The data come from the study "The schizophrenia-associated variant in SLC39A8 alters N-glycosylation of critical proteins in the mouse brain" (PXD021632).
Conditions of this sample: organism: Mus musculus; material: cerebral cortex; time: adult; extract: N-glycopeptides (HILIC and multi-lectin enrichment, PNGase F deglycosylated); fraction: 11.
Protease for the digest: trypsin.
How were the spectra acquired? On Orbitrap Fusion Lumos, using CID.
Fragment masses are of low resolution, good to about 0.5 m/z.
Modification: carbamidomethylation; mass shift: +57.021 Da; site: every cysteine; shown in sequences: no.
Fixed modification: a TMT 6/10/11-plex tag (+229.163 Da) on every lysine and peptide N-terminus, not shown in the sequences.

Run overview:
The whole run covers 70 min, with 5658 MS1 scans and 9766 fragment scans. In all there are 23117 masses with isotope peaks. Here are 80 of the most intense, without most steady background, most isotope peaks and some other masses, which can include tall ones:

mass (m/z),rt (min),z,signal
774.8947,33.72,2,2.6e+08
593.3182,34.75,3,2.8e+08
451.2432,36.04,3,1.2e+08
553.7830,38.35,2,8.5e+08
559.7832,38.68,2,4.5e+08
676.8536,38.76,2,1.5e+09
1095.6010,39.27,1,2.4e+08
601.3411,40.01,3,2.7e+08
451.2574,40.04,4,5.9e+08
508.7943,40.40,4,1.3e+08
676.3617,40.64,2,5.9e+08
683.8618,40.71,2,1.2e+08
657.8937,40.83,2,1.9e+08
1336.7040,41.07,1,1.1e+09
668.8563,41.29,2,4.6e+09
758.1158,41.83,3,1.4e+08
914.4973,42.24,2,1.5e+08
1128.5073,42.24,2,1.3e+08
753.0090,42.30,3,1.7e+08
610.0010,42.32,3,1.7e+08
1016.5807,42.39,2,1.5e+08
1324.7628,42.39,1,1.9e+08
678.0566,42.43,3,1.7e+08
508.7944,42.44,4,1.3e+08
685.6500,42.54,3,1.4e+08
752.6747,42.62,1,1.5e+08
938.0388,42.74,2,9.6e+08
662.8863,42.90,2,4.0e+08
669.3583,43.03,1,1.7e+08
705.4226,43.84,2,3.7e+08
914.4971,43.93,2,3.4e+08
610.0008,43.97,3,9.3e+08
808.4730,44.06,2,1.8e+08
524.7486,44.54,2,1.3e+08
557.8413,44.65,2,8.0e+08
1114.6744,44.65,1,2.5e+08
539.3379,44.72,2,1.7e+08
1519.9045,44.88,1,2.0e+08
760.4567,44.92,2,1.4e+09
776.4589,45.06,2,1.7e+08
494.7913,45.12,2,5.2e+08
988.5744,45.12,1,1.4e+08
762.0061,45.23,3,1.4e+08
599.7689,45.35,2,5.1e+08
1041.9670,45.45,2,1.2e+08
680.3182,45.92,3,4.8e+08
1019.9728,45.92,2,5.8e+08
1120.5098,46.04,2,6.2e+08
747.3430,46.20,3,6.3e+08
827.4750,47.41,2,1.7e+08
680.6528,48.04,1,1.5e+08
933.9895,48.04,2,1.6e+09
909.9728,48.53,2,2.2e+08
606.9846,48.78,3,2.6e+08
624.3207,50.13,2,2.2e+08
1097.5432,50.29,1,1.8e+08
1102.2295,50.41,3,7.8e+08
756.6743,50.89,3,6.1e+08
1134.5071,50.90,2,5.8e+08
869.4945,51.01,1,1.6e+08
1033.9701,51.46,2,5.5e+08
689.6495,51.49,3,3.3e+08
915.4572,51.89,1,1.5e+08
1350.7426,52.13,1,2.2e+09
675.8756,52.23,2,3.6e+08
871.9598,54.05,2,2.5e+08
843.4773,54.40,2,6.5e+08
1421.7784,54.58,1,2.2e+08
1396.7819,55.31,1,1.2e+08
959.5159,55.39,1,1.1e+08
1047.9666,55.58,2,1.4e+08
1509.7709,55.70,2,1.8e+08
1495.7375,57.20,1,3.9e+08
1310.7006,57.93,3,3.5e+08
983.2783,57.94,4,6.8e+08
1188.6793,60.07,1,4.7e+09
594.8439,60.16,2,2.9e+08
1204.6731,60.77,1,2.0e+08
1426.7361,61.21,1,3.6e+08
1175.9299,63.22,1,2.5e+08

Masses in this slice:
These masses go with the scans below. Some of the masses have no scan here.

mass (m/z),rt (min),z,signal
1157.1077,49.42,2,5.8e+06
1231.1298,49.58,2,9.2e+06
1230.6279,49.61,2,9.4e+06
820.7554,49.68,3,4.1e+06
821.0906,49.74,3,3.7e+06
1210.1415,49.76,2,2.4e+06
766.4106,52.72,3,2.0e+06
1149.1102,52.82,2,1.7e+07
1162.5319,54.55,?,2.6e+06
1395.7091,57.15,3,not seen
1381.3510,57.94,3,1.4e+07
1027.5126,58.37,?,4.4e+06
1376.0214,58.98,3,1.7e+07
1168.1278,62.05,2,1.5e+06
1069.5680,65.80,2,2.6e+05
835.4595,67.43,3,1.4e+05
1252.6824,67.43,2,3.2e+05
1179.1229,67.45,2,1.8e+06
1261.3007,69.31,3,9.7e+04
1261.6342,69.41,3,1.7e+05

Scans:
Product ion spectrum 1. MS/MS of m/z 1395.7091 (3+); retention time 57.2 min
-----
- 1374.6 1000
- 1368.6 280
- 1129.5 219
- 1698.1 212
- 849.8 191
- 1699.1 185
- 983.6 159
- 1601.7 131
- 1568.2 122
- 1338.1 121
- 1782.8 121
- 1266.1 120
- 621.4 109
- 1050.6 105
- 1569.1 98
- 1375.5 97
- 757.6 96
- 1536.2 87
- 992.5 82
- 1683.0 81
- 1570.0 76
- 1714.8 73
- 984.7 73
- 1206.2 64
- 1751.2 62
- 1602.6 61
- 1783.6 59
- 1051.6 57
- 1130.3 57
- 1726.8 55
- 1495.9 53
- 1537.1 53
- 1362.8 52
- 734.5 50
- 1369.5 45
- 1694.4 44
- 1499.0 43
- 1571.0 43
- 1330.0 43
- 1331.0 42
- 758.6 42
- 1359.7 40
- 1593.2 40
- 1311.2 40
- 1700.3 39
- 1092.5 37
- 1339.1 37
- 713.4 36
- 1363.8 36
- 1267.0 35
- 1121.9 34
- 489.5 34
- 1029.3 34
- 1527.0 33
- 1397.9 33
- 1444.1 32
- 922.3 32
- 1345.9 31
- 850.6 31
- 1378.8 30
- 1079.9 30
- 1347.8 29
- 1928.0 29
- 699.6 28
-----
Rank 1: IYDISNDM[+15.9949]TIN[+0.9840]EGTN[+0.9840]VTLTCLATGKPEPVISWR
Posterior probability: 60%
Could also be: IYDISN[+0.9840]DM[+15.9949]TINEGTN[+0.9840]VTLTCLATGKPEPVISWR [10%]
Matched peaks for the leading candidate:
ion	m/z
y18++	1129.5
y8	983.6
b25++	1601.7
y26++	1568.2
y30++	1782.8
y21++	1266.1
b3	621.4
b7	1050.6
y6	757.6
y13 or y28++	1683.0
b27++	1714.8
y8 13C	984.7
b7 13C	1051.6
b4	734.5
y11	1499.0
y6 13C	758.6
y16++	1029.3
y10	1397.9
y14++	922.3
y23-H2O++	1378.8
y17++	1079.9
y10++	699.6

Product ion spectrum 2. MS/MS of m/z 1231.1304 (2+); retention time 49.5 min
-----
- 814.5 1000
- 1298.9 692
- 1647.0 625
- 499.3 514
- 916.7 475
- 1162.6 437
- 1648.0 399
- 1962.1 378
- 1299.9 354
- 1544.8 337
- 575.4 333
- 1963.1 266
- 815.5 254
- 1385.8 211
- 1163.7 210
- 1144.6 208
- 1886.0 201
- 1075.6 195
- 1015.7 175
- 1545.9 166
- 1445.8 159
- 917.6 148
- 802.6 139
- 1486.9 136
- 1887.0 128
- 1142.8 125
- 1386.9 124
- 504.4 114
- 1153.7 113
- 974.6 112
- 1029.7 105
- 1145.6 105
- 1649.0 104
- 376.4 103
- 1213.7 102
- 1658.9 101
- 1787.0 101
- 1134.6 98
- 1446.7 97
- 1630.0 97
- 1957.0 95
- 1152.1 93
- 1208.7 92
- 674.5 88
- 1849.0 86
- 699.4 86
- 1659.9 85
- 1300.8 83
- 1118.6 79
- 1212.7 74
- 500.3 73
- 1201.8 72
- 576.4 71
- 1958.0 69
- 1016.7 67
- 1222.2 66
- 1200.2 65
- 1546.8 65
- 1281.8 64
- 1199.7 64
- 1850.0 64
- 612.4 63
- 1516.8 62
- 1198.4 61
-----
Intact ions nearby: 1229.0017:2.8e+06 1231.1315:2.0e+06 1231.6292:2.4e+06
Rank 1: GPDLSN[+0.9840]CTSPWVNQVAQK with an M+1 precursor
Posterior probability: 90%
Matched peaks:
ion	m/z
b6	814.5
y9	1298.9
y12	1647.0
b3	499.3
y6	916.7
b9	1162.6
y12 13C	1648.0
y15	1962.1
y9 13C	1299.9
b12	1544.8
y3	575.4
y15 13C	1963.1
b6 13C	815.5
y10	1385.8
b9 13C	1163.7
b9-H2O	1144.6
b15	1886.0
b8	1075.6
y7	1015.7
b12 13C	1545.9
b11	1445.8
y6 13C	917.6
y5	802.6
y11	1486.9
b15 13C	1887.0
y10 13C	1386.9
y2	504.4
b7	974.6
y1	376.4
b13	1658.9
b14	1787.0
a9	1134.6
b11 13C	1446.7
y12-NH3	1630.0
b16	1957.0
y4	674.5
y14	1849.0
b5	699.4
b13 13C	1659.9
b3 13C	500.3
y8	1201.8
y3 13C	576.4
b16 13C	1958.0
y7 13C	1016.7
y9-NH3	1281.8
y14 13C	1850.0
b4	612.4
a12	1516.8

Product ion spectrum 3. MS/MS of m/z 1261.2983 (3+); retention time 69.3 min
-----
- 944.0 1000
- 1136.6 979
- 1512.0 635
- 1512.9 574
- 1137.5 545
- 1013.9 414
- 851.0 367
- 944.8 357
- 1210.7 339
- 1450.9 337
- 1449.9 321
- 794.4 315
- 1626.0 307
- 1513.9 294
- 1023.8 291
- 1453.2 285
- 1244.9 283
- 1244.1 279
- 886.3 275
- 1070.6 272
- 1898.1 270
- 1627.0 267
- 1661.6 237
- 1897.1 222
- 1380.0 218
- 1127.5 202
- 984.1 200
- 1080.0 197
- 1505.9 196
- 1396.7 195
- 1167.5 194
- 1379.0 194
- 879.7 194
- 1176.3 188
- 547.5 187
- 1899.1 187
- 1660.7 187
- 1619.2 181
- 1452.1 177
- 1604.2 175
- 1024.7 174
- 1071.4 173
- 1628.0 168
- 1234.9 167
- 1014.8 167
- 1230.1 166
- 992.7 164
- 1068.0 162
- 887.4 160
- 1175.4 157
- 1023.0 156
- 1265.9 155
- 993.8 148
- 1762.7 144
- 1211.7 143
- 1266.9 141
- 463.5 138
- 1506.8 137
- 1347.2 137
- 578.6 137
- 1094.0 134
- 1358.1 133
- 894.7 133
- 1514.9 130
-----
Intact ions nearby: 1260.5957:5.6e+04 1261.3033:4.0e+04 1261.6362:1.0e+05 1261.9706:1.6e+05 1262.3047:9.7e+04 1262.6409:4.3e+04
Rank 1: TTDSFLEIELAHLAN[+0.9840]GTLNPYCVLWDDSK
Posterior probability: 25%
Matched peaks:
ion	m/z
b19++ or b8	1136.6
y10	1512.0
y10 13C	1512.9
b17-H2O++	1013.9
b13++	851.0
b11 13C	1450.9
b11	1449.9
b12++	794.4
y11	1626.0
b7	1023.8
b14++	886.3
y14 13C	1898.1
y11 13C	1627.0
y14	1897.1
b19-H2O++	1127.5
y18++	1167.5
b10	1379.0
y5	879.7
b3	547.5
b27++	1660.7
b7 13C	1024.7
y6	992.7
b17++	1023.0
b9	1265.9
b9 13C	1266.9
y2	463.5
y3	578.6
b6	894.7

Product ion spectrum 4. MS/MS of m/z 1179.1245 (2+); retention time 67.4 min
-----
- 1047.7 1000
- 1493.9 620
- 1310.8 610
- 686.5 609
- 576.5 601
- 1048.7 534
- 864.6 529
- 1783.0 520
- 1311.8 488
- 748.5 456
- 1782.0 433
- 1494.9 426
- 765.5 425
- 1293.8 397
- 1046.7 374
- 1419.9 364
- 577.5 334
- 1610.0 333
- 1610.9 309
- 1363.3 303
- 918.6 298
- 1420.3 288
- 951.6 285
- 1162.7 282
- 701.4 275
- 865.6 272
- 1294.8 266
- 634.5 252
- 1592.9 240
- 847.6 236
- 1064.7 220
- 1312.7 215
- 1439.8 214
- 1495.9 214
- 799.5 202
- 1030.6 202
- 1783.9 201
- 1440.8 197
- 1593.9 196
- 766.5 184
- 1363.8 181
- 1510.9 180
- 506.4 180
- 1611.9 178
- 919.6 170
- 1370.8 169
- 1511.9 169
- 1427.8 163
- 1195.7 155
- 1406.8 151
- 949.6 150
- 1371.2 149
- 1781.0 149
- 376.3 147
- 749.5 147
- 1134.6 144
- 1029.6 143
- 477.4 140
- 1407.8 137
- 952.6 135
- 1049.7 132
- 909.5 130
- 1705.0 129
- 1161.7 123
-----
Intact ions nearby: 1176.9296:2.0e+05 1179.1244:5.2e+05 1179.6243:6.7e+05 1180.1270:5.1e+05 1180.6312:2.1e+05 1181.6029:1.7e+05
Rank 1: IYAGMVSLMDEAVGN[+0.9840]VTK
Posterior probability: 99%
Matched peaks:
ion	m/z
y8	1047.7
y12	1493.9
b10	1310.8
y3	576.5
y8 13C	1048.7
b6	864.6
b15 13C	1783.0
b10 13C	1311.8
y5	748.5
b15	1782.0
y12 13C	1494.9
b5	765.5
y10	1293.8
b8-H2O	1046.7
b13	1610.0
b13 13C	1610.9
y7	918.6
b7	951.6
y9	1162.7
b6 13C	865.6
y10 13C	1294.8
b4	634.5
y13	1592.9
y6	847.6
b8	1064.7
b11	1439.8
y8-NH3	1030.6
b11 13C	1440.8
y13 13C	1593.9
b5 13C	766.5
b12	1510.9
b2	506.4
y7 13C	919.6
b12 13C	1511.9
b9	1195.7
y11	1406.8
y15	1781.0
y1	376.3
y5 13C	749.5
y8-H2O	1029.6
y2	477.4
y11 13C	1407.8
b7 13C	952.6

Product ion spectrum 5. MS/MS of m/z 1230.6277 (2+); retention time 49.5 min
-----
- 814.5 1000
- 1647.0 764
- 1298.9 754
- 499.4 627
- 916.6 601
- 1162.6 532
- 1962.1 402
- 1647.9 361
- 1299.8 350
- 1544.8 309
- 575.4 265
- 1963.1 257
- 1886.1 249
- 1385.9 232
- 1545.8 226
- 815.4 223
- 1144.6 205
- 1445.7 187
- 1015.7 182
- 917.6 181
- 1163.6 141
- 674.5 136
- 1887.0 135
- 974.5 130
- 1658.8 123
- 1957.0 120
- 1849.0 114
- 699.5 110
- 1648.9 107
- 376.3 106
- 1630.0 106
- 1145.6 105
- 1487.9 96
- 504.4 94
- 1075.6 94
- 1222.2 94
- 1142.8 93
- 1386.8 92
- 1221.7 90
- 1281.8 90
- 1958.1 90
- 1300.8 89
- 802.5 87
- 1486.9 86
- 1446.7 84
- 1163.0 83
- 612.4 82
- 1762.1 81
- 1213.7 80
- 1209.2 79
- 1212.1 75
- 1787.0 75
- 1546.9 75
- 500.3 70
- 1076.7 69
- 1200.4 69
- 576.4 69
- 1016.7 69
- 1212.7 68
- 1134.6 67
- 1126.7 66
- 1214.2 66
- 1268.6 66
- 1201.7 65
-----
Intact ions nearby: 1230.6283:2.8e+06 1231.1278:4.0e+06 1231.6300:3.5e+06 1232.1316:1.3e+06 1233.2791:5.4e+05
Rank 1: GPDLSN[+0.9840]CTSPWVNQVAQK
Posterior probability: 99%
Matched peaks:
ion	m/z
b6	814.5
y12	1647.0
y9	1298.9
b3	499.4
y6	916.6
b9	1162.6
y15	1962.1
y12 13C	1647.9
y9 13C	1299.8
b12	1544.8
y3	575.4
y15 13C	1963.1
b15	1886.1
y10	1385.9
b12 13C	1545.8
b6 13C	815.4
b9-H2O	1144.6
b11	1445.7
y7	1015.7
y6 13C	917.6
y4	674.5
b15 13C	1887.0
b7	974.5
b13	1658.8
b16	1957.0
y14	1849.0
b5	699.5
y1	376.3
y11 13C	1487.9
y2	504.4
b8	1075.6
y10 13C	1386.8
parent-H2O++	1221.7
y9-NH3	1281.8
b16 13C	1958.1
y5	802.5
y11	1486.9
b11 13C	1446.7
b4	612.4
y13	1762.1
b14	1787.0
b3 13C	500.3
b8 13C	1076.7
y3 13C	576.4
y7 13C	1016.7
a9	1134.6
y8	1201.7

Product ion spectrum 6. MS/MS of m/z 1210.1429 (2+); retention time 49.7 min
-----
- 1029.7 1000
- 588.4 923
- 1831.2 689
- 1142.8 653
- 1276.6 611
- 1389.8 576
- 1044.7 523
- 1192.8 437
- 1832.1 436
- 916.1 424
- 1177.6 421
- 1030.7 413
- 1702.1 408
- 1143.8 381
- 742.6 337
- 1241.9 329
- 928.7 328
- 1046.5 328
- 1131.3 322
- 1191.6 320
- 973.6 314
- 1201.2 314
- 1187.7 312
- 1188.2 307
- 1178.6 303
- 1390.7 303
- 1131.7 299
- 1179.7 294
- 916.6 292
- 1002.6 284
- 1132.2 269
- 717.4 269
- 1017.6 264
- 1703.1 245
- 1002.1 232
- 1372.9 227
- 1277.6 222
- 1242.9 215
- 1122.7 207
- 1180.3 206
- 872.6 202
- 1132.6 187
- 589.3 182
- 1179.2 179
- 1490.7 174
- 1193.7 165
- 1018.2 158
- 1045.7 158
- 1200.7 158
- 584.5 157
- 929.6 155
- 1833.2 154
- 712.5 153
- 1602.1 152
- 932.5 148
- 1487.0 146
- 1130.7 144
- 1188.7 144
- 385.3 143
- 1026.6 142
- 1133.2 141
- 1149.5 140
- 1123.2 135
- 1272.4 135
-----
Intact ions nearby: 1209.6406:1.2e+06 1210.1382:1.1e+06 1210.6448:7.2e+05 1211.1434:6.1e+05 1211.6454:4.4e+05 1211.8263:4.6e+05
Rank 1: GEGN[+0.9840]ETNNMVITWKPLR with an M+1 precursor
Posterior probability: 90%
Matched peaks:
ion	m/z
y6	1029.7
b4	588.4
y13	1831.2
y7	1142.8
b10	1276.6
b11	1389.8
y13 13C	1832.1
y13++	916.1
b9	1177.6
y6 13C	1030.7
y12	1702.1
y7 13C	1143.8
y4	742.6
y8	1241.9
y5	928.7
b8	1046.5
y14++	973.6
b9 13C	1178.6
b11 13C	1390.7
b5	717.4
b14++	1017.6
y12 13C	1703.1
y15++	1002.1
y9	1372.9
b10 13C	1277.6
y8 13C	1242.9
b16++	1122.7
b4 13C	589.3
b12	1490.7
parent-H2O++	1200.7
y5 13C	929.6
b7	932.5
y10	1487.0
y3	385.3

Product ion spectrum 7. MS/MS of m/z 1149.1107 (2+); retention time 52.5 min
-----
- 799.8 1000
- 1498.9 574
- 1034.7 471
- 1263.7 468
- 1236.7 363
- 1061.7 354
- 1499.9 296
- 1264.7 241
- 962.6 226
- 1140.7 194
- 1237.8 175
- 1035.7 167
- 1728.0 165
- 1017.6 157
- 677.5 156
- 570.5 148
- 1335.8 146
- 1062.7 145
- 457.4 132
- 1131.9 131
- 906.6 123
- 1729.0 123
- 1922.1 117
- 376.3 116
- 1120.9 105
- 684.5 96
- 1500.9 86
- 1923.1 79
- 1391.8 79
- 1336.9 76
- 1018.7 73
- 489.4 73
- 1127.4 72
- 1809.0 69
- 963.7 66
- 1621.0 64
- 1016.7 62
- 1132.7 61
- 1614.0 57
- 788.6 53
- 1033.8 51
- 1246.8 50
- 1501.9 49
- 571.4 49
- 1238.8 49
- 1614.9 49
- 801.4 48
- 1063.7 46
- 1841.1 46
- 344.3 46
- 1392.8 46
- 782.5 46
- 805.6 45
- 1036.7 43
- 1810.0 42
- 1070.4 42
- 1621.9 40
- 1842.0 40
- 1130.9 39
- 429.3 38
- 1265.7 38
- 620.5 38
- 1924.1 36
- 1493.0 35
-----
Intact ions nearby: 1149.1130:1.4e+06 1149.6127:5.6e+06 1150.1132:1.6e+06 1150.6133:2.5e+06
Rank 1: NLINDYVSN[+0.9840]QTQGMIK
Posterior probability: 99%
Matched peaks:
ion	m/z
b5	799.8
y11	1498.9
y7	1034.7
b9	1263.7
y9	1236.7
b7	1061.7
y11 13C	1499.9
b9 13C	1264.7
b6	962.6
y9 13C	1237.8
y7 13C	1035.7
y13	1728.0
y7-NH3	1017.6
y4	677.5
b3	570.5
y10	1335.8
b7 13C	1062.7
b2	457.4
y6	906.6
y13 13C	1729.0
b15	1922.1
y1	376.3
b4	684.5
b15 13C	1923.1
b10	1391.8
y10 13C	1336.9
y7-NH3 13C	1018.7
y2	489.4
b14	1809.0
b6 13C	963.7
b12	1621.0
y7-H2O	1016.7
y12	1614.0
y5-NH3	788.6
a7	1033.8
b9-NH3	1246.8
b3 13C	571.4
y12 13C	1614.9
y14	1841.1
b1	344.3
b10 13C	1392.8
b5-NH3	782.5
y5	805.6
b14 13C	1810.0
b12 13C	1621.9
y14 13C	1842.0
a2	429.3
y3	620.5
b11	1493.0

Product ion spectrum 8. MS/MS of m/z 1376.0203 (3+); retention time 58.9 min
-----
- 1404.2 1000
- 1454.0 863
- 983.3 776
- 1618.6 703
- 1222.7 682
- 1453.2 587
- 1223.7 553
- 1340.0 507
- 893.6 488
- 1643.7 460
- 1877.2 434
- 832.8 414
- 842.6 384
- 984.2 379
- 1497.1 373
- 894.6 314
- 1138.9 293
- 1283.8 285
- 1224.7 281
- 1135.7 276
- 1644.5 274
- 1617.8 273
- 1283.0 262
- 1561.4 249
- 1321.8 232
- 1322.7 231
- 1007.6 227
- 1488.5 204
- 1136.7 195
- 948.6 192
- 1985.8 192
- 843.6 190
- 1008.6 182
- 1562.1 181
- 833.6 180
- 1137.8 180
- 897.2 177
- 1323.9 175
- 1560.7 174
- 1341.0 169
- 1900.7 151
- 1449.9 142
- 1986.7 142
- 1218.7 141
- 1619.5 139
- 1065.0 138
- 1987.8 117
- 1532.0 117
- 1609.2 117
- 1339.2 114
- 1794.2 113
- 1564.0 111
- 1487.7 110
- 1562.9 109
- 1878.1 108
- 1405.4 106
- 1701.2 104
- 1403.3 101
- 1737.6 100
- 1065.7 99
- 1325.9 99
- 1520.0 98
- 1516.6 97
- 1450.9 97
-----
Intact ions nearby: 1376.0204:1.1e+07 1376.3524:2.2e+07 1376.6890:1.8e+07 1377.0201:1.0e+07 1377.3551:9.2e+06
Rank 1: VLTLAN[+0.9840]FTTKDEGDYFCELQVSGANPMSSN[+0.9840]K
Posterior probability: 75%
Could also be: VLTLAN[+0.9840]FTTKDEGDYFCELQVSGAN[+0.9840]PMSSNK [10%]
Matched peaks for the leading candidate:
ion	m/z
b14++	983.3
y10	1222.7
b21++	1453.2
y10 13C	1223.7
y6	893.6
b11++	832.8
b6	842.6
y6 13C	894.6
y9	1135.7
b25++	1617.8
b18++	1283.0
y11	1321.8
y11 13C	1322.7
y7	1007.6
y9 13C	1136.7
b6 13C	843.6
y7 13C	1008.6
b12++	897.2
y12	1449.9
b15++	1065.0
b10-NH3	1532.0
b19++	1339.2
y13 13C	1564.0
y13	1562.9
b20++	1403.3
y12 13C	1450.9

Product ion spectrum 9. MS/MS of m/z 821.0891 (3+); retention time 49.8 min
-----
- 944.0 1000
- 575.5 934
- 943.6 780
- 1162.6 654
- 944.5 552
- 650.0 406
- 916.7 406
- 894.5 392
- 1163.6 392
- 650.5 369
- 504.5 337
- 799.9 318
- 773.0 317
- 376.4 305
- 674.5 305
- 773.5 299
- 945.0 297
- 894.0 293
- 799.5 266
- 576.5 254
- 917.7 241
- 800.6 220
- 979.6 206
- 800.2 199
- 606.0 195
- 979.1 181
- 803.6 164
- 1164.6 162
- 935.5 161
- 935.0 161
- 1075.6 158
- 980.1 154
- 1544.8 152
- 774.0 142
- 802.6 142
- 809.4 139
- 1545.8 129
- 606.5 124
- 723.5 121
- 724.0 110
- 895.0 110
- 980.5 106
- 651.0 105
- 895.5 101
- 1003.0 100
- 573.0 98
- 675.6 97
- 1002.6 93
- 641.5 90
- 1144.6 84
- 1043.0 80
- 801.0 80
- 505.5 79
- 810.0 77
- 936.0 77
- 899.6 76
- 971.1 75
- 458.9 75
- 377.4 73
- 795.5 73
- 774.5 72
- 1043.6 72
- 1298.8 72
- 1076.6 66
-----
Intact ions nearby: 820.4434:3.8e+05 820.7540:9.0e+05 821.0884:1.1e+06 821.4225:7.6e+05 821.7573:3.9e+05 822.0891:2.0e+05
Rank 1: GPDLSN[+0.9840]CTSPWVNQVAQK with an M+1 precursor
Posterior probability: 90%
Matched peaks:
ion	m/z
y3	575.5
b15++	943.6
b9	1162.6
y9++	650.0
y6	916.7
b9 13C	1163.6
y2	504.5
b12++	773.0
y1	376.4
y4	674.5
b14++	894.0
y3 13C	576.5
y6 13C	917.7
b16++	979.1
b8	1075.6
b12	1544.8
y5	802.6
b12 13C	1545.8
b11++	723.5
b9-H2O++	573.0
y4 13C	675.6
b9-H2O	1144.6
b17++	1043.0
y2 13C	505.5
y6-NH3	899.6
y6++	458.9
y1 13C	377.4
y9	1298.8
b8 13C	1076.6

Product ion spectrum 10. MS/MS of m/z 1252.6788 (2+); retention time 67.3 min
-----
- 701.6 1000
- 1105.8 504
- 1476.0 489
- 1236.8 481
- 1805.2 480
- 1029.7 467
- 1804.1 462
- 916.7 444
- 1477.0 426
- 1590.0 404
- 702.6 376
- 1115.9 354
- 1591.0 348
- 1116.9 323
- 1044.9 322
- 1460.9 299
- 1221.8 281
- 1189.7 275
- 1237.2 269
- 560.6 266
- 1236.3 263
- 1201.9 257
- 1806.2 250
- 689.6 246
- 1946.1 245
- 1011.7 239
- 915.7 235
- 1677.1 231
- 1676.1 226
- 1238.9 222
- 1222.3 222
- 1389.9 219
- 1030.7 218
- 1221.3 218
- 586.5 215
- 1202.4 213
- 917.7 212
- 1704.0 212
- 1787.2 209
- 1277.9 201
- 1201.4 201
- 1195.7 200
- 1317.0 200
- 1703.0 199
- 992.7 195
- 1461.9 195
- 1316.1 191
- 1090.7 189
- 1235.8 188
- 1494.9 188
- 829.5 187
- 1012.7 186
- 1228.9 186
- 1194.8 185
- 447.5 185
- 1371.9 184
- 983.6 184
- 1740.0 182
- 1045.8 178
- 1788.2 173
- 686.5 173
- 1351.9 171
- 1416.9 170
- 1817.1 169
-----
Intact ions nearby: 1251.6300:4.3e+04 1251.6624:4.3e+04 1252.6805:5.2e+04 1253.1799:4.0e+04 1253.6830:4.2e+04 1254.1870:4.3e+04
Rank 1: EVQN[+0.9840]QSICSLAELLELAK
Posterior probability: 85%
Could also be: EVQ[+0.9840]NQSICSLAELLELAK [5%]
Matched peaks for the leading candidate:
ion	m/z
b4	701.6
y11	1476.0
y14 13C	1805.2
b7	1029.7
y14	1804.1
b6	916.7
y11 13C	1477.0
b12	1590.0
b4 13C	702.6
y8	1115.9
b12 13C	1591.0
y7	1044.9
b11	1460.9
b8	1189.7
y3	560.6
y4	689.6
b7-H2O	1011.7
y6	915.7
y13 13C	1677.1
y13	1676.1
b10	1389.9
b7 13C	1030.7
b3	586.5
b6 13C	917.7
b13 13C	1704.0
y14-NH3	1787.2
b13	1703.0
b11 13C	1461.9
y10	1316.1
b5	829.5
y9	1228.9
y2	447.5
b10-H2O	1371.9
y7 13C	1045.8
y14-NH3 13C	1788.2

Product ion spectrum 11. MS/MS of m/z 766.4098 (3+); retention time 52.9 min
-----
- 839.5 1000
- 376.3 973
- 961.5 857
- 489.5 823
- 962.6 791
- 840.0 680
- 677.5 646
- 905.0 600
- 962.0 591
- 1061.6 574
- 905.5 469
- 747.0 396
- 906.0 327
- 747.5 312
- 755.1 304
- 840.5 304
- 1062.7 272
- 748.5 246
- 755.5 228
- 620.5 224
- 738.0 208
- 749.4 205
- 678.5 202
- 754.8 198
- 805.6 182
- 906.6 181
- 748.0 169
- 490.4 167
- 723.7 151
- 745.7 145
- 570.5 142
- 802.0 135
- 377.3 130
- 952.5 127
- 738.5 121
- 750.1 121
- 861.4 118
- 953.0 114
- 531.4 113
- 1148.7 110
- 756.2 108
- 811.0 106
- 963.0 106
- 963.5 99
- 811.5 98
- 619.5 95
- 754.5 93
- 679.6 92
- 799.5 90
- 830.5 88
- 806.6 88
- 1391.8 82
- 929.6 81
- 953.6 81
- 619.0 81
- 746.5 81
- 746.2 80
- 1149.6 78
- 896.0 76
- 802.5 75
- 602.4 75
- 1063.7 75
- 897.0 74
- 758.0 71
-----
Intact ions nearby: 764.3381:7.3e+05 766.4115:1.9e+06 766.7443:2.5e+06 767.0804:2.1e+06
The same neutral mass as scan 7, in a different charge state and at about the same time. The peaks in common include that scan's b7, b10, y1, y2, y3, y4, y5 and y6.
Rank 1: NLINDYVSN[+0.9840]QTQGMIK
Posterior probability: 70%
Could also be: NLINDYVSNQ[+0.9840]TQGMIK [25%]
Matched peaks for the leading candidate:
ion	m/z
b13++	839.5
y1	376.3
b15++	961.5
y2	489.5
y4	677.5
b14++	905.0
b7	1061.6
b11++	747.0
b7 13C	1062.7
y3	620.5
b11-H2O++	738.0
y4 13C	678.5
y5	805.6
y6	906.6
y2 13C	490.4
b3	570.5
b12-H2O++	802.0
y1 13C	377.3
b15-H2O++	952.5
y11++	750.1
b8	1148.7
b12++	811.0
b5	799.5
b13-H2O++	830.5
y5 13C	806.6
b10	1391.8
y9++	619.0
b14-H2O++	896.0
y3-H2O	602.4

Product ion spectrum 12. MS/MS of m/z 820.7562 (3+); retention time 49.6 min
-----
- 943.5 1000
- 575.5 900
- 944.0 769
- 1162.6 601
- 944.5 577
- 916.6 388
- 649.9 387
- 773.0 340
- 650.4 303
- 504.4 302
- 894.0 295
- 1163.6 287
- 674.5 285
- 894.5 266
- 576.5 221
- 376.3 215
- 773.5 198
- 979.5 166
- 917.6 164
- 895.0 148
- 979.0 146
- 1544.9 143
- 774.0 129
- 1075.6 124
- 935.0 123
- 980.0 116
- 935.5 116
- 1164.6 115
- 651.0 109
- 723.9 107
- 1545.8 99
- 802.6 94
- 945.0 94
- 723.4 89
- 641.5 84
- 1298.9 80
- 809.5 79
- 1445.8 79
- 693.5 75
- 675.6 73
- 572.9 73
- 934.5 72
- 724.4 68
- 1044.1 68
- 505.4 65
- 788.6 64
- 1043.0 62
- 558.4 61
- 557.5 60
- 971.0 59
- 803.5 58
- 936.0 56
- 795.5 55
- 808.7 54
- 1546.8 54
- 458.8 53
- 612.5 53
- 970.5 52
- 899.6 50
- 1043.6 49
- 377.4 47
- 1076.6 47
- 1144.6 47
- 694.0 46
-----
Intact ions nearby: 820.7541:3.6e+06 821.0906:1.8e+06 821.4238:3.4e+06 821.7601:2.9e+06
Same neutral mass as scan 5, at another charge and at about the same time. Shared peaks include scan 5's b12, y1, y2, y3, y4, y5, y6 and y9.
Rank 1: GPDLSN[+0.9840]CTSPWVNQVAQK
Posterior probability: 90%
Matched peaks:
ion	m/z
b15++	943.5
y3	575.5
b9	1162.6
y6	916.6
y9++	649.9
b12++	773.0
y2	504.4
b14++	894.0
b9 13C	1163.6
y4	674.5
y3 13C	576.5
y1	376.3
y6 13C	917.6
b16++	979.0
b12	1544.9
b8	1075.6
b12 13C	1545.8
y5	802.6
b11++	723.4
y9	1298.9
b11	1445.8
y10++	693.5
y4 13C	675.6
b9-H2O++	572.9
b15-H2O++	934.5
y2 13C	505.4
b17++	1043.0
y3-NH3	558.4
y3-H2O	557.5
y5 13C	803.5
y6++	458.8
b4	612.5
y6-NH3	899.6
y1 13C	377.4
b8 13C	1076.6
b9-H2O	1144.6

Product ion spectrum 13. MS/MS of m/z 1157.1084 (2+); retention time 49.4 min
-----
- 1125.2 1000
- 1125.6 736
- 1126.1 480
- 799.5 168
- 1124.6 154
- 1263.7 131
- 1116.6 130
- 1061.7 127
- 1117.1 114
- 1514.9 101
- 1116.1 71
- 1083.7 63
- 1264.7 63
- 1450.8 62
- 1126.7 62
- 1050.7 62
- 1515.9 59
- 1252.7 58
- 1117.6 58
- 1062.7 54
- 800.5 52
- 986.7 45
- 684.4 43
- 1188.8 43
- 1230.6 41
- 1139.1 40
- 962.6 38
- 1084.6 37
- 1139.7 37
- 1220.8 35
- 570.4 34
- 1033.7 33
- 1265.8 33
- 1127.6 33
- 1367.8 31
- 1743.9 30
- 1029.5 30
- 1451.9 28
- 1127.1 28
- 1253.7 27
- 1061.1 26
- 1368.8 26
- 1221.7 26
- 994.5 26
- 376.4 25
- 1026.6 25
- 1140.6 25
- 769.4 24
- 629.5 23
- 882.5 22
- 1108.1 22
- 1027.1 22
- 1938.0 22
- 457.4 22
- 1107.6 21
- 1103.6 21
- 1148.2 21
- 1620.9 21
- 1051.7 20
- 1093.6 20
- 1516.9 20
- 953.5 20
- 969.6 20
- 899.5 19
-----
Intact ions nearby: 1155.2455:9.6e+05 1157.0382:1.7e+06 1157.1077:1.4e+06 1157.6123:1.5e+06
Compared with scan 7, the neutral mass is about 16.00 Da heavier. The peaks in common include scan 7's b3, b4, b5, b6, b7, b9, b12 and y1. Moved by the same mass: that scan's b15 to 1938.0, y7 to 1050.7, y9 to 1252.7, y11 to 1514.9, y13 to 1743.9.
Rank 1: NLINDYVSN[+0.9840]QTQGM[+15.9949]IK
Posterior probability: 85%
Matched peaks:
ion	m/z
b5	799.5
b9	1263.7
b7	1061.7
y11	1514.9
b9 13C	1264.7
y7	1050.7
y11 13C	1515.9
y9	1252.7
b7 13C	1062.7
b5 13C	800.5
b4	684.4
b6	962.6
b3	570.4
y13	1743.9
y9 13C	1253.7
y1	376.4
b15	1938.0
b2	457.4
parent-H2O++	1148.2
b12	1620.9
y7 13C	1051.7

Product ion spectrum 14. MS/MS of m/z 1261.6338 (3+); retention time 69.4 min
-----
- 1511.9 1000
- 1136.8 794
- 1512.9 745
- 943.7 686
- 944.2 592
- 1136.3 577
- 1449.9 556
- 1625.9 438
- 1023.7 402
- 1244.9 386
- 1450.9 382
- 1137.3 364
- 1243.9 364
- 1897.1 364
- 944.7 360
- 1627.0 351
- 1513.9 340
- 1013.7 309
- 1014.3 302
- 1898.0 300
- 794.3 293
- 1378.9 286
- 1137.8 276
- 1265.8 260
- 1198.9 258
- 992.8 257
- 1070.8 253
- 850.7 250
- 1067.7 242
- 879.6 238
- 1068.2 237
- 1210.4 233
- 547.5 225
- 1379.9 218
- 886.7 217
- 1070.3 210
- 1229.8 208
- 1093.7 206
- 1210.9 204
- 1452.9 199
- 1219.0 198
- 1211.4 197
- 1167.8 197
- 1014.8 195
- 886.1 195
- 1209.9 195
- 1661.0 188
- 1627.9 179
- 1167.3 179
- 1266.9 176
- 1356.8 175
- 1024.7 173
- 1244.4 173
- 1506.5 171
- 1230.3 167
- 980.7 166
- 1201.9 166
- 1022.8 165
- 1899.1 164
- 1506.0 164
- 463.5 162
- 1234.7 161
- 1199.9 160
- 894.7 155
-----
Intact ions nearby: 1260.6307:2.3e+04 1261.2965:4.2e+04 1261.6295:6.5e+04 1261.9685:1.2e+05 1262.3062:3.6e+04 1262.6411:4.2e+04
Rank 1: TTDSFLEIELAHLAN[+0.9840]GTLNPYCVLWDDSK with an M+1 precursor
Posterior probability: 65%
Could also be: TTDSFLEIELAHLAN[+0.9840]GTLN[+0.9840]PYCVLWDDSK [20%]
Matched peaks for the leading candidate:
ion	m/z
y10	1511.9
b8	1136.8
y10 13C	1512.9
b15++	943.7
b19++	1136.3
b11	1449.9
y11	1625.9
b7	1023.7
b11 13C	1450.9
y14	1897.1
y11 13C	1627.0
b17-H2O++	1013.7
y14 13C	1898.0
b12++	794.3
b10	1378.9
b9	1265.8
y6	992.8
b13++	850.7
y5	879.6
b3	547.5
b10 13C	1379.9
b18-H2O++	1070.3
b14++	886.1
y18++	1167.3
b9 13C	1266.9
b7 13C	1024.7
b17++	1022.8
y2	463.5
y8-NH3	1234.7
b6	894.7

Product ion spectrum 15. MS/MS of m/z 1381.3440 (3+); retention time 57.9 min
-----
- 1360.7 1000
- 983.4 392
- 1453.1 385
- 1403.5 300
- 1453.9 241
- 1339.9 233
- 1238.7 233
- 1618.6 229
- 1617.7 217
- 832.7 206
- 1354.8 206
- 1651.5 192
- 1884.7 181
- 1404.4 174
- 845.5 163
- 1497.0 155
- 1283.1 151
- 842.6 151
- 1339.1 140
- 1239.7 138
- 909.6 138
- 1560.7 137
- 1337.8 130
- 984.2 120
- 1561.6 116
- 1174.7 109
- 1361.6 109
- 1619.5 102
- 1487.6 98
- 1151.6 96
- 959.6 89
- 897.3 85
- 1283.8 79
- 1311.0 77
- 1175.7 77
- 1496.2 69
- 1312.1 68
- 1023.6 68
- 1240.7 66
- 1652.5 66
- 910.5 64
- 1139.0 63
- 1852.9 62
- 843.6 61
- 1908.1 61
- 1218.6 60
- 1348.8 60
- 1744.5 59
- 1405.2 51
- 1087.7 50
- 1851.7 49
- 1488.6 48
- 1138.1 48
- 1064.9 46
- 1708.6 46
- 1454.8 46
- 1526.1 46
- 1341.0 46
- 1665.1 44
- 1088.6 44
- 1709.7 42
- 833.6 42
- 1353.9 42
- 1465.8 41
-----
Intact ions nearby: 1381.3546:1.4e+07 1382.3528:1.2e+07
Rank 1: VLTLAN[+0.9840]FTTKDEGDYFCELQVSGANPM[+15.9949]SSN[+0.9840]K
Posterior probability: 70%
Could also be: VLTLAN[+0.9840]FTTKDEGDYFCELQVSGAN[+0.9840]PM[+15.9949]SSNK [15%]
Matched peaks for the leading candidate:
ion	m/z
b14++	983.4
b21++	1453.1
b20++	1403.5
y10	1238.7
b25++	1617.7
b11++	832.7
b18++	1283.1
b6	842.6
b19++	1339.1
y10 13C	1239.7
y6	909.6
b24++	1560.7
y11	1337.8
b9-NH3	1174.7
b22-H2O++	1487.6
y9	1151.6
b12++	897.3
y7	1023.6
y6 13C	910.5
b6 13C	843.6
b15++	1064.9
y26++	1708.6
y12	1465.8

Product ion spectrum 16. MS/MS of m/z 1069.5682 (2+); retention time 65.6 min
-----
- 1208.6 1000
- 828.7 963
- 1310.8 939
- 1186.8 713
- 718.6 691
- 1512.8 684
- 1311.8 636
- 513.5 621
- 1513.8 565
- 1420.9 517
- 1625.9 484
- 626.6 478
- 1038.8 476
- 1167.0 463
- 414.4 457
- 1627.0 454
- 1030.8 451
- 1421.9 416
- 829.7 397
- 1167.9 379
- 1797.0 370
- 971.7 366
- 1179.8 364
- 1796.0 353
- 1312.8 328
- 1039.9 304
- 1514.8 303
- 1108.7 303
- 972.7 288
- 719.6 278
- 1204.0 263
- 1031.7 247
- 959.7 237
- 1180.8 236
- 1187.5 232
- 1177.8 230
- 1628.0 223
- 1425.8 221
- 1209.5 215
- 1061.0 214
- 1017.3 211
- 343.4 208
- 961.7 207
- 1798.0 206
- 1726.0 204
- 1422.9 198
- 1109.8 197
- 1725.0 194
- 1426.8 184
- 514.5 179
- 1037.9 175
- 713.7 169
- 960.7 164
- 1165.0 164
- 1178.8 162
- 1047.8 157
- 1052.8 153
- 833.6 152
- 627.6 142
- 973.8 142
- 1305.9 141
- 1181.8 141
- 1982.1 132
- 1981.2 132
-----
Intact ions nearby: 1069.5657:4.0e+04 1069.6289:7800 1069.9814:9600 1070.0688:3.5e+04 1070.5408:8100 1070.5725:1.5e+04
Rank 1: IAVISDMAFQN[+0.9840]LTSLER
Posterior probability: 98%
Matched peaks:
ion	m/z
b6	828.7
y11	1310.8
y6	718.6
y13	1512.8
y11 13C	1311.8
b3	513.5
y13 13C	1513.8
b11	1420.9
y14	1625.9
b4	626.6
b2	414.4
y14 13C	1627.0
b8	1030.8
b11 13C	1421.9
b6 13C	829.7
y16 13C	1797.0
y10	1179.8
y16	1796.0
y9	1108.7
y6 13C	719.6
b8 13C	1031.7
b7	959.7
y10 13C	1180.8
b9	1177.8
y12	1425.8
parent-H2O++	1061.0
b1	343.4
y8	961.7
y15 13C	1726.0
y9 13C	1109.8
y15	1725.0
y12 13C	1426.8
b3 13C	514.5
b5	713.7
b7 13C	960.7
b9 13C	1178.8
y7	833.6
b4 13C	627.6
b10	1305.9

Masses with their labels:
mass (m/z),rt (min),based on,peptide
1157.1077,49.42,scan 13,NLINDYVSN[+0.9840]QTQGM[+15.9949]IK
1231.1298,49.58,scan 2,GPDLSN[+0.9840]CTSPWVNQVAQK with an M+1 precursor
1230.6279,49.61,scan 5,GPDLSN[+0.9840]CTSPWVNQVAQK
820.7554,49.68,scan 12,GPDLSN[+0.9840]CTSPWVNQVAQK
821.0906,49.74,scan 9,GPDLSN[+0.9840]CTSPWVNQVAQK with an M+1 precursor
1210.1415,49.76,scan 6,GEGN[+0.9840]ETNNMVITWKPLR with an M+1 precursor
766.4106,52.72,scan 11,NLINDYVSN[+0.9840]QTQGMIK (site uncertain)
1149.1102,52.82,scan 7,NLINDYVSN[+0.9840]QTQGMIK
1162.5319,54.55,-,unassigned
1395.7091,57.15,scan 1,IYDISNDM[+15.9949]TIN[+0.9840]EGTN[+0.9840]VTLTCLATGKPEPVISWR (uncertain)
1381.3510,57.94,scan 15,VLTLAN[+0.9840]FTTKDEGDYFCELQVSGANPM[+15.9949]SSN[+0.9840]K (site uncertain)
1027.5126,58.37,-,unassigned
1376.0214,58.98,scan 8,VLTLAN[+0.9840]FTTKDEGDYFCELQVSGANPMSSN[+0.9840]K (site uncertain)
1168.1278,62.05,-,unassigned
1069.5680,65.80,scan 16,IAVISDMAFQN[+0.9840]LTSLER
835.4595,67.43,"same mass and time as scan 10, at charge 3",EVQN[+0.9840]QSICSLAELLELAK (site uncertain)
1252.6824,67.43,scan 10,EVQN[+0.9840]QSICSLAELLELAK (site uncertain)
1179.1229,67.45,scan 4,IYAGMVSLMDEAVGN[+0.9840]VTK
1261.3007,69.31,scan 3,TTDSFLEIELAHLAN[+0.9840]GTLNPYCVLWDDSK (only a guess)
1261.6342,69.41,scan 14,TTDSFLEIELAHLAN[+0.9840]GTLNPYCVLWDDSK with an M+1 precursor (uncertain)